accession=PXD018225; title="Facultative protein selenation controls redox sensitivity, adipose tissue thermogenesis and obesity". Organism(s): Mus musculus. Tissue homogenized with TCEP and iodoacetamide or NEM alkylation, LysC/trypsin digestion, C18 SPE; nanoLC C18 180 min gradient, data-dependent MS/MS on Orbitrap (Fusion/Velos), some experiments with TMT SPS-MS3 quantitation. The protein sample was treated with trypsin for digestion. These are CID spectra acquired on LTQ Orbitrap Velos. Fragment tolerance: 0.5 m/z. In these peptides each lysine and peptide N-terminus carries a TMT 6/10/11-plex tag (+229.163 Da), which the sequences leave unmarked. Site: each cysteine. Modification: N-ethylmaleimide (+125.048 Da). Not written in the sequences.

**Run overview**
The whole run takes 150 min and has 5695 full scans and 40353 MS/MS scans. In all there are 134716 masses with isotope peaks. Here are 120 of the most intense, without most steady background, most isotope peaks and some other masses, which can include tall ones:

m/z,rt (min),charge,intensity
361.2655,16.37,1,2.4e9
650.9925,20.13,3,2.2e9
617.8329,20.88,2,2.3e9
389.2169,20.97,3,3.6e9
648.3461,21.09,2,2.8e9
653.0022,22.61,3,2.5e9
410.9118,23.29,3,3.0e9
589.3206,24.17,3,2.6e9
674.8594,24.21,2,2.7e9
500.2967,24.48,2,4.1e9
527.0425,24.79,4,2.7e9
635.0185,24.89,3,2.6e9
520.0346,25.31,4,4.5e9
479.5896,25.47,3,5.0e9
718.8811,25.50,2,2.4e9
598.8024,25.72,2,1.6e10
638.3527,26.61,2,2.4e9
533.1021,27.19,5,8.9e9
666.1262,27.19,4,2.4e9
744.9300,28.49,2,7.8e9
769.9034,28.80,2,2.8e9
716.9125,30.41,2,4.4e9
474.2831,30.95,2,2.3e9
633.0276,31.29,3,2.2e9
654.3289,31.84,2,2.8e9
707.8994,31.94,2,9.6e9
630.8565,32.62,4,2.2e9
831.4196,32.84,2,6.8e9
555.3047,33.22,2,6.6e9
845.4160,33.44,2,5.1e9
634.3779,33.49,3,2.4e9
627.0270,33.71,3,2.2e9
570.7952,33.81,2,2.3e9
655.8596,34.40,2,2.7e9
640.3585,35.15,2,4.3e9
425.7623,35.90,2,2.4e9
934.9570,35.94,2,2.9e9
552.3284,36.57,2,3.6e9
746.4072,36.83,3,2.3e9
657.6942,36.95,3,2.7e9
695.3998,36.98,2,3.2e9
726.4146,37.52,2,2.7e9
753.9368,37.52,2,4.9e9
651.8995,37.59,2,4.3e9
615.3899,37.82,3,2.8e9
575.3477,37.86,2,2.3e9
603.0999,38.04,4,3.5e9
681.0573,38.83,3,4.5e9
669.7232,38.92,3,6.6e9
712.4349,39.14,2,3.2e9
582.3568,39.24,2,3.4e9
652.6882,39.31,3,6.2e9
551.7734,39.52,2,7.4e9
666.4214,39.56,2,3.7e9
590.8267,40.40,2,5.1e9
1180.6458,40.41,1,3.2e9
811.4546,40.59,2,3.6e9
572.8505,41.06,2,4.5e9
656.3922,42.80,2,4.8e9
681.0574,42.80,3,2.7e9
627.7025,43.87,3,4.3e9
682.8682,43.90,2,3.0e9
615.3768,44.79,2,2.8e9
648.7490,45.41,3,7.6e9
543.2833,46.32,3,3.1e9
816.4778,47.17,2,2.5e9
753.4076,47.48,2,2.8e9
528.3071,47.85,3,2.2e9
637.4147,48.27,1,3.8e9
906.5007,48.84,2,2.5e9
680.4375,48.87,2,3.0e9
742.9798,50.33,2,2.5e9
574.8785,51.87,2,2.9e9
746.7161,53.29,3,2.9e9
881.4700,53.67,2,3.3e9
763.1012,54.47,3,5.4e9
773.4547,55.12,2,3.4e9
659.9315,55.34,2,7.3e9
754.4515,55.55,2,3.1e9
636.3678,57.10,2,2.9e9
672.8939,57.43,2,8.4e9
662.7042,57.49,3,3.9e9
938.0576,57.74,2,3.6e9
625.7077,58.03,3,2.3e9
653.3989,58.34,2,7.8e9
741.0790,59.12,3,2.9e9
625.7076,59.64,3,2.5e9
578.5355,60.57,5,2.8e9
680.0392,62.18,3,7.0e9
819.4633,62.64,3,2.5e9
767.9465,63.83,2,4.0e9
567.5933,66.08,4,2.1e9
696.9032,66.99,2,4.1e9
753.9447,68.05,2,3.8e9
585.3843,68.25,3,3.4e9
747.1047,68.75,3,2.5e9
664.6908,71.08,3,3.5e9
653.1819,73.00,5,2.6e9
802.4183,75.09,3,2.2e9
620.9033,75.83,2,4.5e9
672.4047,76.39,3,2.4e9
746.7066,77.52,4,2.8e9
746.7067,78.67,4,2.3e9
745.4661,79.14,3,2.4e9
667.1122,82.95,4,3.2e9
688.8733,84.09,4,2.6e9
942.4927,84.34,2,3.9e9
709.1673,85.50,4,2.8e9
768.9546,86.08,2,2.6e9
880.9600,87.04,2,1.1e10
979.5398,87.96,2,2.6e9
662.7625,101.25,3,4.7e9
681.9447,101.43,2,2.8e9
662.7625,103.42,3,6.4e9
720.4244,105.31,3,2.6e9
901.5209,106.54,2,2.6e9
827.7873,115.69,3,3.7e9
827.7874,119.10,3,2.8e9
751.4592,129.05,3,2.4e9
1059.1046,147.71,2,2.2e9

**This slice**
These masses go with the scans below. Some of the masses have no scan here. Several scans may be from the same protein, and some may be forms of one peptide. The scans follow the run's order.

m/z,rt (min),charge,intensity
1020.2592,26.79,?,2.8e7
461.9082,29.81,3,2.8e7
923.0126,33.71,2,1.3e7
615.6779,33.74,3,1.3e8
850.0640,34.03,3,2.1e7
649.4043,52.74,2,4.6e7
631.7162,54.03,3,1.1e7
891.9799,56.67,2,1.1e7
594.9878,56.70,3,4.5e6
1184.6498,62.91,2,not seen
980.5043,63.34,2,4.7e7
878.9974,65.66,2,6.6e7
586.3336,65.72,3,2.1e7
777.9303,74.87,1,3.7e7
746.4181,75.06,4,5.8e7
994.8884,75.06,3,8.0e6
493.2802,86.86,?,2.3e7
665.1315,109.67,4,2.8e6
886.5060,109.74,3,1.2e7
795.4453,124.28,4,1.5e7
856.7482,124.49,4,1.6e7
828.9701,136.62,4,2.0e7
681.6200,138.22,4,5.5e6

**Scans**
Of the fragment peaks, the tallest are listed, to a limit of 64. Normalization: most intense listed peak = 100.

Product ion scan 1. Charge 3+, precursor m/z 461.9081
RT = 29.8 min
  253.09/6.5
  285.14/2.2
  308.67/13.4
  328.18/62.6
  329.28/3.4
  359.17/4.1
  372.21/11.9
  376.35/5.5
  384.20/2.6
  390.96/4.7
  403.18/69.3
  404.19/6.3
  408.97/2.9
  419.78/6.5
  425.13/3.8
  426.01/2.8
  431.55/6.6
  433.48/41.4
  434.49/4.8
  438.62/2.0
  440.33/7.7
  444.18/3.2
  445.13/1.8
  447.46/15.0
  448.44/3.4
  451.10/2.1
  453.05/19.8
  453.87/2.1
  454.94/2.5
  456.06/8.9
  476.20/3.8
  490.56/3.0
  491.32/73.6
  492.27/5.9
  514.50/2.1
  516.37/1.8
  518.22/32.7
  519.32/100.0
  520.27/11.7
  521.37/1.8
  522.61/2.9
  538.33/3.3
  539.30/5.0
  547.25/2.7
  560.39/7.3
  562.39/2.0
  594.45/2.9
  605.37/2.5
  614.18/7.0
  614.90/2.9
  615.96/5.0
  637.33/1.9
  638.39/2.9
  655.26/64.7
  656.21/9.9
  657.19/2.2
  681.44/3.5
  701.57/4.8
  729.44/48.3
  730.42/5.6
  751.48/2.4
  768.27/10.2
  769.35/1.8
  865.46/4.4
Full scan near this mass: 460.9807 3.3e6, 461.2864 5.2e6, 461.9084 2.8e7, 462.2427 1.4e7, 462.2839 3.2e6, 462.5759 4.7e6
Ions assigned: [(403.18, "y2"), (518.22, "y3"), (655.26, "y4"), (328.18, "y4^2+"), (768.27, "y5"), (865.46, "y6"), (433.48, "y6^2+"), (372.21, "b2"), (519.32, "b3"), (308.67, "b4^2+"), (729.44, "b5"), (605.37, "b8^2+"), (491.32, "a3 or b7^2+"), (456.06, "prec-H2O^3+"), (404.19, "y2 isotope"), (520.27, "b3 isotope"), (656.21, "y4 isotope"), (730.42, "b5 isotope"), (769.35, "y5 isotope")]
Matches:
1. AAFPLHDCR (firm)
Source protein: Anoctamin-6 (Ano6, Q6P9J9)

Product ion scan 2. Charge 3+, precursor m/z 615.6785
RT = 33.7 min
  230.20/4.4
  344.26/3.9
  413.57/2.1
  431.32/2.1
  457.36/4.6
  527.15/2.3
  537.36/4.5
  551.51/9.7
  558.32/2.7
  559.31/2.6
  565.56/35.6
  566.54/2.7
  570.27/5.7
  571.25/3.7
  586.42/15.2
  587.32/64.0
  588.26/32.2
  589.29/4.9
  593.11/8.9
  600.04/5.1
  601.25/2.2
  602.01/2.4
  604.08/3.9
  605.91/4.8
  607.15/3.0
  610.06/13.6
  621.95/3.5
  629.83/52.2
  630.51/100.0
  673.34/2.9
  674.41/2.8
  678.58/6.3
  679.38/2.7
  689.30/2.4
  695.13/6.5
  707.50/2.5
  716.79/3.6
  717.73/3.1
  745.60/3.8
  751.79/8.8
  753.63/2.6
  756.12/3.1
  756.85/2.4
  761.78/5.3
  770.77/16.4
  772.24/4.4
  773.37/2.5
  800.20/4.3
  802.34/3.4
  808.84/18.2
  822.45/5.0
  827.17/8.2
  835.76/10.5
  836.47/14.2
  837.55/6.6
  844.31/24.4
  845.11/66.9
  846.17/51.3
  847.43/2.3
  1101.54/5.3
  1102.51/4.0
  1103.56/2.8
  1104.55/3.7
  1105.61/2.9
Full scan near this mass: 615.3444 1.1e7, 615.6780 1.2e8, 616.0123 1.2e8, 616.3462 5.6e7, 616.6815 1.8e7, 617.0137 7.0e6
Ions assigned: [(587.32, "y5"), (537.36, "y7^2+"), (630.51, "y8^2+"), (751.79, "y10^2+"), (344.26, "b1"), (457.36, "b2"), (586.42, "b3"), (565.56, "b5^2+"), (629.83, "b6^2+"), (678.58, "b7^2+"), (770.77, "b9^2+"), (835.76, "b10^2+"), (827.17, "b10-H2O^2+"), (558.32, "a3"), (610.06, "prec-H2O^3+"), (588.26, "y5 isotope")]
Matches:
1. NLEWKEPPSMR (firm)
Source protein: IgG receptor FcRn large subunit p51 (Fcgrt, Q61559)

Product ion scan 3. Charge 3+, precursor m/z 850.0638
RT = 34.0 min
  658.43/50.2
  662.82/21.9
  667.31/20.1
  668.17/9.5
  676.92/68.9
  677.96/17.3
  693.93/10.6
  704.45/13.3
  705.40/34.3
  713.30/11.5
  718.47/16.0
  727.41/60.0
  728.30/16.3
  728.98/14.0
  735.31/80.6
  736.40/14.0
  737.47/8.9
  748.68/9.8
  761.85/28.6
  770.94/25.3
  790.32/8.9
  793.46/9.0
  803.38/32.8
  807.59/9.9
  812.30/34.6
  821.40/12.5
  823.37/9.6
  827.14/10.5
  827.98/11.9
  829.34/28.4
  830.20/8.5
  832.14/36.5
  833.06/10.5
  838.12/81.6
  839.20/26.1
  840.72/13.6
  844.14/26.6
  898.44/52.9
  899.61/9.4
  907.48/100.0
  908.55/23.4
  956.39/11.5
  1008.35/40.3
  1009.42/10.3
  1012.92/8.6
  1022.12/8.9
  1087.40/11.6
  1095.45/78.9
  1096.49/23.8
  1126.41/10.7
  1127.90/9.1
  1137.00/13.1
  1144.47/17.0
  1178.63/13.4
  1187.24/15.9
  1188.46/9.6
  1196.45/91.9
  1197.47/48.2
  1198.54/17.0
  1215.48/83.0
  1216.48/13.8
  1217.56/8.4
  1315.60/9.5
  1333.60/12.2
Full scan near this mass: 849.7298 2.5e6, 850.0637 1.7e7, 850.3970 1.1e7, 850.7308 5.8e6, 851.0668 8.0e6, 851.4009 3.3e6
Ions assigned: [(735.31, "y7"), (1008.35, "y10"), (1095.45, "y11"), (1196.45, "y12"), (1333.60, "y13"), (667.31, "y13^2+"), (956.39, "b5"), (1144.47, "b7"), (1215.48, "b8"), (676.92, "b9^2+"), (727.41, "b10^2+"), (770.94, "b11^2+"), (821.40, "b12^2+"), (1022.12, "b17^2+"), (1087.40, "b18^2+"), (1137.00, "b19^2+"), (1126.41, "b7-H2O"), (812.30, "b12-H2O^2+"), (898.44, "b14-H2O^2+"), (907.48, "b14^2+ or y9"), (844.14, "prec-H2O^3+"), (736.40, "y7 isotope"), (1009.42, "y10 isotope"), (1096.49, "y11 isotope"), (1197.47, "y12 isotope"), (1216.48, "b8 isotope")]
Matches:
1. TYFSCTSAHTSTGDGTAMVTR (firm)
Source protein: Succinate dehydrogenase [ubiquinone] flavoprotein subunit, mitochondrial (Sdha, Q8K2B3)

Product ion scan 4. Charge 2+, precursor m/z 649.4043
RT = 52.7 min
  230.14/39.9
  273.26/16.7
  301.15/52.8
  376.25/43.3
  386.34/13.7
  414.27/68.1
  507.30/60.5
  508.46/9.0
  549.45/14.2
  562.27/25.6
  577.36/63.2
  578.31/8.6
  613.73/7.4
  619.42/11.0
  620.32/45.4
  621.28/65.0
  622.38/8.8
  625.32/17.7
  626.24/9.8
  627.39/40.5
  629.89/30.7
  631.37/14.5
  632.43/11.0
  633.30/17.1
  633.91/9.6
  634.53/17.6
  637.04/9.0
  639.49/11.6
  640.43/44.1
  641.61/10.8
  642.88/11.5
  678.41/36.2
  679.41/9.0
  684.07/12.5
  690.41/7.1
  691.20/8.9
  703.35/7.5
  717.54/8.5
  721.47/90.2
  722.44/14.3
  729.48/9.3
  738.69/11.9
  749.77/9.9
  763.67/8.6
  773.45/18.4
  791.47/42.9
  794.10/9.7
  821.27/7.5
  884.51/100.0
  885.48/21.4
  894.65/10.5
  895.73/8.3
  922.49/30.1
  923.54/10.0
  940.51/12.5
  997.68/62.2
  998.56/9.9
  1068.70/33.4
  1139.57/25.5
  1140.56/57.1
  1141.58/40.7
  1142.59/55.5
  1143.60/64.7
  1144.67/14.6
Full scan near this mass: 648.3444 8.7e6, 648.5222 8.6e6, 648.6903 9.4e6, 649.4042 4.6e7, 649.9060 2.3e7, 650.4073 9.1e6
Ions assigned: [(376.25, "y1"), (507.30, "y2"), (620.32, "y3"), (721.47, "y4"), (884.51, "y5"), (997.68, "y6"), (301.15, "b1"), (414.27, "b2"), (577.36, "b3"), (678.41, "b4"), (791.47, "b5"), (922.49, "b6"), (703.35, "y4-H2O"), (773.45, "b5-H2O"), (273.26, "a1"), (386.34, "a2"), (549.45, "a3"), (640.43, "prec-H2O^2+"), (508.46, "y2 isotope"), (578.31, "b3 isotope"), (679.41, "b4 isotope"), (722.44, "y4 isotope"), (885.48, "y5 isotope"), (923.54, "b6 isotope"), (998.56, "y6 isotope")]
Matches:
1. ALYTLMK (firm)
Source protein: Lipid droplet-associated hydrolase (Ldah, Q8BVA5)

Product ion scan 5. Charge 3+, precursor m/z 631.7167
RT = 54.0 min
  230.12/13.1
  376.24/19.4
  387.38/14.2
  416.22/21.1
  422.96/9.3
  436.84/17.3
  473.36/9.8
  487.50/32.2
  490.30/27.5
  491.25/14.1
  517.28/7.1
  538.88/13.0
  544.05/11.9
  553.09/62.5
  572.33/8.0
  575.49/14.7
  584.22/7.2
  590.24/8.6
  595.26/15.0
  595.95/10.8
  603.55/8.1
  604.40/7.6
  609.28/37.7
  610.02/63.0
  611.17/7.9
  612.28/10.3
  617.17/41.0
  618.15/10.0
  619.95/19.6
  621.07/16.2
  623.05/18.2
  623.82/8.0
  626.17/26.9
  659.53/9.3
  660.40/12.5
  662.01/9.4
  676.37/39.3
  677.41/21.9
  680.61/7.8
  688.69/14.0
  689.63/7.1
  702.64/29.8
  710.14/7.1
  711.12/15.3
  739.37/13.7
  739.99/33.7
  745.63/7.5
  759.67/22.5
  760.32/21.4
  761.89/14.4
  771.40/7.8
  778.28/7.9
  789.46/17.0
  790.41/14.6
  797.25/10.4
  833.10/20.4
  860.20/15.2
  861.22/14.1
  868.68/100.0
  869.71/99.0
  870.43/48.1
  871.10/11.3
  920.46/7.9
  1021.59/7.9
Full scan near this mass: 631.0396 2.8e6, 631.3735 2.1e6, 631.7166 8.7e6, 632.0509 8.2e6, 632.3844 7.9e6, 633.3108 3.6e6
Ions assigned: [(376.24, "y1"), (490.30, "y2"), (676.37, "y3"), (789.46, "y4"), (920.46, "y5"), (1021.59, "y6"), (739.37, "y8^2+"), (797.25, "y9^2+"), (416.22, "b2"), (387.38, "b3^2+"), (436.84, "b4^2+"), (487.50, "b5^2+"), (553.09, "b6^2+"), (609.28, "b7^2+"), (702.64, "b8^2+"), (759.67, "b9^2+"), (771.40, "y4-H2O"), (677.41, "y3 isotope")]
Matches:
1. ADKVTMLWNK (firm)
Source protein: Eukaryotic translation initiation factor 2A (Eif2a, Q8BJW6)

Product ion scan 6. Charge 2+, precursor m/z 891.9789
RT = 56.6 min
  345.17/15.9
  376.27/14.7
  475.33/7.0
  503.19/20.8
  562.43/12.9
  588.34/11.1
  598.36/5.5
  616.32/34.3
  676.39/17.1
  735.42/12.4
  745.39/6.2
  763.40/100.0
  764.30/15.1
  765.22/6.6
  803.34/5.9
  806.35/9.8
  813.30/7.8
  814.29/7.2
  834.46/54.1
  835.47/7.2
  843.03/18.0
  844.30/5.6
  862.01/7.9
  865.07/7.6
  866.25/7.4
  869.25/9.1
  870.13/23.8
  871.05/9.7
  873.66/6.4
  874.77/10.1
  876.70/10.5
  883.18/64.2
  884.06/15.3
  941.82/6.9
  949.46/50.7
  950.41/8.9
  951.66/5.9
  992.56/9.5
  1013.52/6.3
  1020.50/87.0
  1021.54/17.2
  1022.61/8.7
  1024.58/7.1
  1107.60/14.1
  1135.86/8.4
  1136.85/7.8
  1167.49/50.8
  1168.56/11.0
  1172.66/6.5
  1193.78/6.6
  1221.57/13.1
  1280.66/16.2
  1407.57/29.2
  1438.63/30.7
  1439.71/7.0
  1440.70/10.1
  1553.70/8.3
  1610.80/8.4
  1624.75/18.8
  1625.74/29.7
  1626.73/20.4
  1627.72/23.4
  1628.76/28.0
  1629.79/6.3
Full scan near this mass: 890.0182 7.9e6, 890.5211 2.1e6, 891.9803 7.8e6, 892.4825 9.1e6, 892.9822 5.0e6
Ions assigned: [(376.27, "y1"), (562.43, "y3"), (676.39, "y4"), (949.46, "y6"), (1020.50, "y7"), (1167.49, "y8"), (1280.66, "y9"), (1438.63, "y11"), (345.17, "b1"), (503.19, "b3"), (616.32, "b4"), (834.46, "b6"), (1107.60, "b8"), (1221.57, "b9"), (1407.57, "b11"), (598.36, "b4-H2O"), (588.34, "a4"), (735.42, "a5"), (992.56, "a7"), (763.40, "y5 or b5"), (883.18, "prec-H2O^2+"), (835.47, "b6 isotope"), (950.41, "y6 isotope"), (1021.54, "y7 isotope"), (1168.56, "y8 isotope"), (1439.71, "y11 isotope")]
Matches:
1. DGTLFAWSNGEK (firm)
Source protein: Eukaryotic translation initiation factor 2A (Eif2a, Q8BJW6)

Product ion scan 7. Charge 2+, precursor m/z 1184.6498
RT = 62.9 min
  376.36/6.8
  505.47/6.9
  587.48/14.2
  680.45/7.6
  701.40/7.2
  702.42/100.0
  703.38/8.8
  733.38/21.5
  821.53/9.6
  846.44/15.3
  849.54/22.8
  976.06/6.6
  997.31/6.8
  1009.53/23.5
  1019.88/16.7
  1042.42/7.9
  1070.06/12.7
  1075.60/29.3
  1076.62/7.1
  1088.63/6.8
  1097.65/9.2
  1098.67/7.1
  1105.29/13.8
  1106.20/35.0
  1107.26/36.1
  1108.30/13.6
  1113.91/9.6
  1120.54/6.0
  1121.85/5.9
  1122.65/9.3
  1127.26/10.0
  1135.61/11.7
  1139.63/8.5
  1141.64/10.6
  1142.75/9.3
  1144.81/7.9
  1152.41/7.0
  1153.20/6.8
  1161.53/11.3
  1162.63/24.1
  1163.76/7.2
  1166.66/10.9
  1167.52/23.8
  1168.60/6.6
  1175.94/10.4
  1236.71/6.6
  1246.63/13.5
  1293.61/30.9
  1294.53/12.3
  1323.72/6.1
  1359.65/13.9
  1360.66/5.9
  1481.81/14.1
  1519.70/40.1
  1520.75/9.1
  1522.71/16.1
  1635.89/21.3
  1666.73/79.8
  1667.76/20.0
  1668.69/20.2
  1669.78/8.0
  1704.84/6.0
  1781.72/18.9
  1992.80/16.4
Ions assigned: [(376.36, "y1"), (505.47, "y2"), (733.38, "y3"), (846.44, "y4"), (1009.53, "y5"), (1122.65, "y6"), (1236.71, "y7"), (1293.61, "y8"), (1519.70, "y10"), (1666.73, "y11"), (1781.72, "y12"), (587.48, "b1"), (702.42, "b2"), (849.54, "b3"), (1075.60, "b5"), (1246.63, "b7"), (1359.65, "b8"), (680.45, "b8^2+"), (1522.71, "b9"), (1635.89, "b10"), (821.53, "a3"), (1175.94, "prec-H2O^2+"), (703.38, "b2 isotope"), (1076.62, "b5 isotope"), (1294.53, "y8 isotope"), (1360.66, "b8 isotope"), (1520.75, "y10 isotope"), (1667.76, "y11 isotope")]
Matches:
1. KDFPEGNIYLCEK (firm)
Source protein: Lipid droplet-associated hydrolase (Ldah, Q8BVA5)

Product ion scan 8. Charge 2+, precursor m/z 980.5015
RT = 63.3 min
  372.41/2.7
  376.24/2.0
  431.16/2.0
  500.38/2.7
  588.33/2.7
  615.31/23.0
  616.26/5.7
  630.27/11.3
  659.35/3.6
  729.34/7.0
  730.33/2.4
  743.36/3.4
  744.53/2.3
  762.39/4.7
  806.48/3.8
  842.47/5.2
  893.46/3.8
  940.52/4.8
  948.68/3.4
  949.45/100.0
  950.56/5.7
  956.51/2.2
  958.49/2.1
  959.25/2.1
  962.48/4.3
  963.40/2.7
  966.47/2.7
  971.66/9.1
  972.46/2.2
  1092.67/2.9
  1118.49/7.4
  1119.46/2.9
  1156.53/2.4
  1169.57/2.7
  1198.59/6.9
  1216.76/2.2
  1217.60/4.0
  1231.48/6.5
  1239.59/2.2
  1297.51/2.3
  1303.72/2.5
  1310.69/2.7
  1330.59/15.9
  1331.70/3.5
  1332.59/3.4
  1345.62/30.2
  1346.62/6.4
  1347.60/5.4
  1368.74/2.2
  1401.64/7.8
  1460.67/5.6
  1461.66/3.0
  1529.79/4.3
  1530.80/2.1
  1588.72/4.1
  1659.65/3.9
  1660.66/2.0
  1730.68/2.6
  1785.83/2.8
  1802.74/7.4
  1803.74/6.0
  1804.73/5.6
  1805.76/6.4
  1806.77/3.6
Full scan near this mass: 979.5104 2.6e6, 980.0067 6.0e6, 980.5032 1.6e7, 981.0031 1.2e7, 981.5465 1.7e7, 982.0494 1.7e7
Ions assigned: [(431.16, "y3"), (630.27, "y5"), (729.34, "y6"), (842.47, "y7"), (1198.59, "y9"), (1345.62, "y10"), (1460.67, "y11"), (1588.72, "y12"), (500.38, "b3"), (615.31, "b4"), (762.39, "b5"), (1118.49, "b7"), (1231.48, "b8"), (1330.59, "b9"), (1401.64, "b10"), (1529.79, "b11"), (1785.83, "b13"), (962.48, "a6"), (971.66, "prec-H2O^2+"), (616.26, "b4 isotope"), (730.33, "y6 isotope"), (1119.46, "b7 isotope"), (1331.70, "b9 isotope"), (1346.62, "y10 isotope"), (1461.66, "y11 isotope"), (1530.80, "b11 isotope")]
Matches:
1. AAQDFCQLVAQQQR (firm)
Source protein: Dehydrodolichyl diphosphate synthase complex subunit Nus1 (Nus1, Q99LJ8)

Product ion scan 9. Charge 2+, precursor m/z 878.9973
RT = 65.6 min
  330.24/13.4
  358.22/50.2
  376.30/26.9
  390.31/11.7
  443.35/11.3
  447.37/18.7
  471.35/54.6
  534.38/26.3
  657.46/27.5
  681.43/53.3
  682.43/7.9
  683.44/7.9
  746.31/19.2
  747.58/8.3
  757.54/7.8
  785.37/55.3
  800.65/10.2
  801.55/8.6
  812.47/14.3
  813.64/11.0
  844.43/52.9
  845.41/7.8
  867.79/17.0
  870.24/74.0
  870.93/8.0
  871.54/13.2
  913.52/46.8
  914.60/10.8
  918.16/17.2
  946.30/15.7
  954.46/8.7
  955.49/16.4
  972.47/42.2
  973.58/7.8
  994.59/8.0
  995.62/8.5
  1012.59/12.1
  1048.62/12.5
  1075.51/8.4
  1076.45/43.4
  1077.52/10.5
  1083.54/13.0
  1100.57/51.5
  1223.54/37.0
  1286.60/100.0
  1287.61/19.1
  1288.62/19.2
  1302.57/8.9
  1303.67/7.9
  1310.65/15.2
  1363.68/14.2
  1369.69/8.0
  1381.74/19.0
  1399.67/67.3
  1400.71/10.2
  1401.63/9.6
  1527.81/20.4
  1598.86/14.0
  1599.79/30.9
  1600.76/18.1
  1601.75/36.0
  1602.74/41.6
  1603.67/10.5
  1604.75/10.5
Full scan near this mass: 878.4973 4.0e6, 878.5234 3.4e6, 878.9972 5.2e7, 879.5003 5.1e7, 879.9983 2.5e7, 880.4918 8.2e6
Ions assigned: [(376.30, "y1"), (447.37, "y2"), (534.38, "y3"), (681.43, "y4"), (844.43, "y5"), (972.47, "y6"), (1100.57, "y7"), (1286.60, "y8"), (1399.67, "y9"), (358.22, "b1"), (471.35, "b2"), (657.46, "b3"), (785.37, "b4"), (913.52, "b5"), (1076.45, "b6"), (1223.54, "b7"), (1310.65, "b8"), (1381.74, "b9"), (954.46, "y6-H2O"), (955.49, "y6-NH3"), (1083.54, "y7-NH3"), (1363.68, "b9-H2O"), (330.24, "a1"), (443.35, "a2"), (757.54, "a4"), (1048.62, "a6"), (870.24, "prec-H2O^2+"), (682.43, "y4 isotope"), (845.41, "y5 isotope"), (914.60, "b5 isotope"), (973.58, "y6 isotope"), (1077.52, "b6 isotope"), (1287.61, "y8 isotope"), (1400.71, "y9 isotope")]
Matches:
1. QIWQQYFSAK (firm)
Source protein: ATP synthase mitochondrial F1 complex assembly factor 1 (Atpaf1, Q811I0)

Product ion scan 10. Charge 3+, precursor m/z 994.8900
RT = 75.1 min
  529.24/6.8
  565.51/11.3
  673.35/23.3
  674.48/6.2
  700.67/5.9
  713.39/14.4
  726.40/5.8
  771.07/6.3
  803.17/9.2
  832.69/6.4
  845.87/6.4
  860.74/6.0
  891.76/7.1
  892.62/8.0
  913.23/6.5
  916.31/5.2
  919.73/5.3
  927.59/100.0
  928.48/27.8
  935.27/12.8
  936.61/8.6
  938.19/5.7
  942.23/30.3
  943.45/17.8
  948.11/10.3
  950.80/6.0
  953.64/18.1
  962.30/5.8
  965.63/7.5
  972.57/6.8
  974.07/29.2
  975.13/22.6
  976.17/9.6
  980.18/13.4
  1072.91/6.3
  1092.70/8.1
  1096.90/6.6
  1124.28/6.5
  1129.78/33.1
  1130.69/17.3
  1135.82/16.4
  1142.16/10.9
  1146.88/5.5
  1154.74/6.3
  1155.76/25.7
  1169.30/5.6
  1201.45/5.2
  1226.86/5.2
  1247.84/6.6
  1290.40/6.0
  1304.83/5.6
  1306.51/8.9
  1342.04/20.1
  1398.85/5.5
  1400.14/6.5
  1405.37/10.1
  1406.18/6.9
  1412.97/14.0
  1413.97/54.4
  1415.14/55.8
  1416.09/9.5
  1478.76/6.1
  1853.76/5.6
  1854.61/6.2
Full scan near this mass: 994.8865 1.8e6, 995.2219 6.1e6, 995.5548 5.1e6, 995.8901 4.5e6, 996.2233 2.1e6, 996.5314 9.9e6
Ions assigned: [(673.35, "y4"), (1129.78, "y6"), (565.51, "y6^2+"), (1398.85, "y9"), (1135.82, "y16^2+"), (1342.04, "y19^2+"), (529.24, "b2"), (713.39, "b4"), (1853.76, "b14"), (927.59, "b14^2+"), (1155.76, "b16^2+"), (803.17, "b17^3+"), (1247.84, "b18^2+"), (1226.86, "y7-H2O"), (674.48, "y4 isotope"), (1130.69, "y6 isotope"), (1854.61, "b14 isotope")]
Matches:
1. ACALSIAESCRPGDKVPSIK (firm)
Source protein: Succinate dehydrogenase [ubiquinone] flavoprotein subunit, mitochondrial (Sdha, Q8K2B3)

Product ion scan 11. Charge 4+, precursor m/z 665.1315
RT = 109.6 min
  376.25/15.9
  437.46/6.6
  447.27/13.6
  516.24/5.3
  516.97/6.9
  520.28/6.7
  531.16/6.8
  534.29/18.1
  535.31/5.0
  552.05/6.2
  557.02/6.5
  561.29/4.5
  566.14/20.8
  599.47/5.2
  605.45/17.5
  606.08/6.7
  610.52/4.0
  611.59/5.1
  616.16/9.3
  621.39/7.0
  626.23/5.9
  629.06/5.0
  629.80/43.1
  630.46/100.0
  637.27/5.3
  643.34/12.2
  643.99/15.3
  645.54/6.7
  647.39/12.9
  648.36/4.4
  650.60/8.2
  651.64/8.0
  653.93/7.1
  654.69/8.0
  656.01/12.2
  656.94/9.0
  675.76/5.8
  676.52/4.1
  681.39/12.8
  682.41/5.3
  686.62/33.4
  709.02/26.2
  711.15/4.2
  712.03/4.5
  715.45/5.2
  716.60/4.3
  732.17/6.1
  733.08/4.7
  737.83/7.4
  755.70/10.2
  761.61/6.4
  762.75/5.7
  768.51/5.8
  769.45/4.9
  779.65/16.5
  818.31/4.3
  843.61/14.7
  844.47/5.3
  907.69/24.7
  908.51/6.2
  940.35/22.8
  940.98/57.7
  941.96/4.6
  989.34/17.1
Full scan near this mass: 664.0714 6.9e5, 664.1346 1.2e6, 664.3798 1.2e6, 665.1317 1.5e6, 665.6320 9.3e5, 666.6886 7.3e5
Against scan 9, this peptide measures about 900.52 Da heavier. Shared peaks include scan 9's y1, y2, y3 and y4.
Ions assigned: [(376.25, "y1"), (447.27, "y2"), (534.29, "y3"), (681.39, "y4"), (643.99, "y8^2+"), (531.16, "b3"), (566.14, "b6^2+"), (629.80, "b7^2+"), (686.62, "b8^2+"), (779.65, "b9^2+"), (843.61, "b10^2+"), (907.69, "b11^2+"), (989.34, "b12^2+"), (535.31, "y3 isotope"), (682.41, "y4 isotope")]
Matches:
1. TAEEIKQIWQQYFSAK (firm)
Source protein: ATP synthase mitochondrial F1 complex assembly factor 1 (Atpaf1, Q811I0)

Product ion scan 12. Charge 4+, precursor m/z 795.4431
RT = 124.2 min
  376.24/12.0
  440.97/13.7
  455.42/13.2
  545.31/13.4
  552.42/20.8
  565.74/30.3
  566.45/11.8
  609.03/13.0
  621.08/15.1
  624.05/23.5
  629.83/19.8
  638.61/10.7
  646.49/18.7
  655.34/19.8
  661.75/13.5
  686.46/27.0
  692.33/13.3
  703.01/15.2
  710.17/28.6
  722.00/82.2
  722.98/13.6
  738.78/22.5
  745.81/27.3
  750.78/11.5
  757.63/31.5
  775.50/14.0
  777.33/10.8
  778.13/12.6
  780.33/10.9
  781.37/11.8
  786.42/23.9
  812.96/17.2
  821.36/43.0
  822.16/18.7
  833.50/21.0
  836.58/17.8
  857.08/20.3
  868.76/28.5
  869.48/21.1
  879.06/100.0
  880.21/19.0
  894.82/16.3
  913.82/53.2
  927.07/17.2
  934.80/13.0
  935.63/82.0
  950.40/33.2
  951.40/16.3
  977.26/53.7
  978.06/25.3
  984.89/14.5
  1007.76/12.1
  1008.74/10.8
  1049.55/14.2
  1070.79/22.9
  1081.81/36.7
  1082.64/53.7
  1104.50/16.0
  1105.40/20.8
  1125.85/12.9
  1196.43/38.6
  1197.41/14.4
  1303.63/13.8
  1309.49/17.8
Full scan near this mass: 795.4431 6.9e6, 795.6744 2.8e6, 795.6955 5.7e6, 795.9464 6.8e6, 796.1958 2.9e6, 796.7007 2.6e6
Ions assigned: [(376.24, "y1"), (440.97, "y3^2+"), (565.74, "y5^2+"), (686.46, "y7^2+"), (722.00, "y8^2+"), (757.63, "y9^2+"), (935.63, "y12^2+"), (1049.55, "y14^2+"), (545.31, "b3"), (692.33, "b4"), (950.40, "b6"), (1196.43, "b8"), (1309.49, "b9"), (833.50, "b12^2+"), (703.01, "b10-H2O^2+"), (821.36, "b5 or y10^2+"), (879.06, "y11^2+ or y18^3+"), (951.40, "b6 isotope"), (1197.41, "b8 isotope")]
Matches:
1. SVEFEEMDILDQAALQHLFKK (firm)
Source protein: UDP-glucose 4-epimerase (Gale, Q8R059)

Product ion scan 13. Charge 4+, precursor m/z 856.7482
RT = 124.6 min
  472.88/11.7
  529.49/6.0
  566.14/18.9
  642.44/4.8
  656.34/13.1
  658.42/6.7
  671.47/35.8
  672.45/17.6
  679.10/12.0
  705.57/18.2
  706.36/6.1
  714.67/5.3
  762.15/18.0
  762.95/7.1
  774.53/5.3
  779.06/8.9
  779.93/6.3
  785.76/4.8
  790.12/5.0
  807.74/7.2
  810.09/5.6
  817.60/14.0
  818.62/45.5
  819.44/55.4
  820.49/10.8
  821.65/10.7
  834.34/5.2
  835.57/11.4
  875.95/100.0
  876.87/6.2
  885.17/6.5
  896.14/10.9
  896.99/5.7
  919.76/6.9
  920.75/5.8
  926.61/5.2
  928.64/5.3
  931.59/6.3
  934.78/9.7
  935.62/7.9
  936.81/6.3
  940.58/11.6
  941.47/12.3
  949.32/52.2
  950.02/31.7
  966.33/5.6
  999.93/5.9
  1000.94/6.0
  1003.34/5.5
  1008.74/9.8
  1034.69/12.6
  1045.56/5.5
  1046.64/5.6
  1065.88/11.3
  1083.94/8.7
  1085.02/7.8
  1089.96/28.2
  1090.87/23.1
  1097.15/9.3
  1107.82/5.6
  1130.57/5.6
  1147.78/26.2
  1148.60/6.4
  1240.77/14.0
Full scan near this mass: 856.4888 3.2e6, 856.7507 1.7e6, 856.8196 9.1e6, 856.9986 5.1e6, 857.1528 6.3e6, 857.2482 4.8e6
Ions assigned: -
Matches: unknown

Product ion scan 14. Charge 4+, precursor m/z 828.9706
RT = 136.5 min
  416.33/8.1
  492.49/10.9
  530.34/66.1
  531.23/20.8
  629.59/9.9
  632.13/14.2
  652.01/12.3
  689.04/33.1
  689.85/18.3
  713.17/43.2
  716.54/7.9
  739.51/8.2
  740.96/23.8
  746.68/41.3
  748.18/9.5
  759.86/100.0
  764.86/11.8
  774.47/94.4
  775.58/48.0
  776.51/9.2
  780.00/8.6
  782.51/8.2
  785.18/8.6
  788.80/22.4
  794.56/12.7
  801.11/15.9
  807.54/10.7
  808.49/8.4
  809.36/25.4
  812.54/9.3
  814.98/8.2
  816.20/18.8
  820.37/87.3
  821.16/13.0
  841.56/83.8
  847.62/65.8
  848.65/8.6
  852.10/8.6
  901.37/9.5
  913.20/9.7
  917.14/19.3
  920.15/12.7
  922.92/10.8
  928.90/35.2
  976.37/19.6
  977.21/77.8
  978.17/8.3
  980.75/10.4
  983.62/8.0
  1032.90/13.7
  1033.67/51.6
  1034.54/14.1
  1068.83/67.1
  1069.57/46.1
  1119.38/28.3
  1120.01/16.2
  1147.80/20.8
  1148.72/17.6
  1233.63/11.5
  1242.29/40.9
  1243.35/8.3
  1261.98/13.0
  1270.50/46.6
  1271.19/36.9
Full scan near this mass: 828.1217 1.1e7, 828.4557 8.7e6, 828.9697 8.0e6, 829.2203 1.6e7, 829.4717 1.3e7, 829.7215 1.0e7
Ions assigned: [(530.34, "y3"), (774.47, "y5"), (794.56, "y14^2+"), (1242.29, "y23^2+"), (920.15, "b15^2+"), (1068.83, "b18^2+"), (1119.38, "b19^2+"), (1147.80, "b20^2+"), (1270.50, "b23^2+"), (812.54, "b5-H2O"), (531.23, "y3 isotope"), (775.58, "y5 isotope")]
Matches:
1. M(+15.99)VLLQGGEALPFSHLILATGSTGPFPGK (good)
Source protein: Ferroptosis suppressor protein 1 (Aifm2, Q8BUE4)

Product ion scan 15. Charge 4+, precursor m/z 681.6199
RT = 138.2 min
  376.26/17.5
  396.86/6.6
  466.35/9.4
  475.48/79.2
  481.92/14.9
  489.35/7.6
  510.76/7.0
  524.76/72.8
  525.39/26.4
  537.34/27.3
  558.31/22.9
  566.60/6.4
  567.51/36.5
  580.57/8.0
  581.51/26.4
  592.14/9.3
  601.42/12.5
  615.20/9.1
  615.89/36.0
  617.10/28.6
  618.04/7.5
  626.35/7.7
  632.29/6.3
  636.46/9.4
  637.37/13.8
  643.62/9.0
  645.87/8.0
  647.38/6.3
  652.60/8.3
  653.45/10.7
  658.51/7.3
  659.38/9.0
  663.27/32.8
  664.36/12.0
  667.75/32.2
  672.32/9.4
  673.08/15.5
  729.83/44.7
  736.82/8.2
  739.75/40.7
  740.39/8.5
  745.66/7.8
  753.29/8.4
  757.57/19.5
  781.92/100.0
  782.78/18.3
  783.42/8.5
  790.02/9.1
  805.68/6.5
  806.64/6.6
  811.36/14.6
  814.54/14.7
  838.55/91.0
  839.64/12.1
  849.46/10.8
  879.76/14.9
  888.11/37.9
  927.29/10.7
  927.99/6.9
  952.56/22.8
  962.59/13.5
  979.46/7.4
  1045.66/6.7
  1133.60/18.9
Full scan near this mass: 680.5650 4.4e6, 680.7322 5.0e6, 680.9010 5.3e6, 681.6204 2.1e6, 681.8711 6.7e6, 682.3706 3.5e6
Ions assigned: [(376.26, "y1"), (489.35, "y2"), (626.35, "y3"), (757.57, "y4"), (667.75, "y9^2+"), (781.92, "y10^2+"), (838.55, "y11^2+"), (888.11, "y12^2+"), (952.56, "y13^2+"), (1045.66, "y14^2+"), (729.83, "y15^3+"), (466.35, "b2"), (537.34, "b3"), (475.48, "b6^2+"), (524.76, "b7^2+"), (581.51, "b8^2+"), (740.39, "y4-NH3")]
Matches:
1. VHAPWEVLCTYAEIMHIK (firm)
Source protein: Anoctamin-6 (Ano6, Q6P9J9)

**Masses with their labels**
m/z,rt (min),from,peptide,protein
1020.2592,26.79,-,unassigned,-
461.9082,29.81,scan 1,AAFPLHDCR,Ano6
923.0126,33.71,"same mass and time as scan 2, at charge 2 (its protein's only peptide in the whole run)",NLEWKEPPSMR,Fcgrt (rests on one peptide)
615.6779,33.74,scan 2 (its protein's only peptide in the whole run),NLEWKEPPSMR,Fcgrt (rests on one peptide)
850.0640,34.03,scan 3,TYFSCTSAHTSTGDGTAMVTR,Sdha
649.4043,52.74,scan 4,ALYTLMK,Ldah
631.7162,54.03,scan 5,ADKVTMLWNK,Eif2a
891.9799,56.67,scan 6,DGTLFAWSNGEK,Eif2a
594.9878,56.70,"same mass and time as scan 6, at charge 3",DGTLFAWSNGEK,Eif2a
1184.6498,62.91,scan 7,KDFPEGNIYLCEK,Ldah
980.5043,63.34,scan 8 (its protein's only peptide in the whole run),AAQDFCQLVAQQQR,Nus1 (rests on one peptide)
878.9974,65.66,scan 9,QIWQQYFSAK,Atpaf1
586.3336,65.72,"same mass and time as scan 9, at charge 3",QIWQQYFSAK,Atpaf1
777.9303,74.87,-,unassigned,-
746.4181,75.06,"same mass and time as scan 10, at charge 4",ACALSIAESCRPGDKVPSIK,Sdha
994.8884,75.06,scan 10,ACALSIAESCRPGDKVPSIK,Sdha
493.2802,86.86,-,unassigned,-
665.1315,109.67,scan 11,TAEEIKQIWQQYFSAK,Atpaf1
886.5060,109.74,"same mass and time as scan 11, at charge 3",TAEEIKQIWQQYFSAK,Atpaf1
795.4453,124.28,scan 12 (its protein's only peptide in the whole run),SVEFEEMDILDQAALQHLFKK,Gale (rests on one peptide)
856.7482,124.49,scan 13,unassigned,-
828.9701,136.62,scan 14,M(+15.99)VLLQGGEALPFSHLILATGSTGPFPGK,Aifm2
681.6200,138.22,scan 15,VHAPWEVLCTYAEIMHIK,Ano6

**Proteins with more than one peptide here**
- Scans 1 and 15: 2 peptides of Anoctamin-6 (Ano6, Q6P9J9). These scans cover residues 128-145 and 244-252 of its 911 residues.
- Scans 3 and 10: 2 peptides of Succinate dehydrogenase [ubiquinone] flavoprotein subunit, mitochondrial (Sdha, Q8K2B3). These scans cover residues 262-282 and 466-485 of its 664 residues.
- Scans 4 and 7: 2 peptides of Lipid droplet-associated hydrolase (Ldah, Q8BVA5). These scans cover residues 66-72 and 285-297 of its 326 residues.
- Scans 5 and 6: 2 peptides of Eukaryotic translation initiation factor 2A (Eif2a, Q8BJW6). These scans cover residues 47-58 and 221-230 of its 581 residues.
- Scans 9 and 11: 2 peptides of ATP synthase mitochondrial F1 complex assembly factor 1 (Atpaf1, Q811I0). These scans cover residues 153-168 of its 324 residues.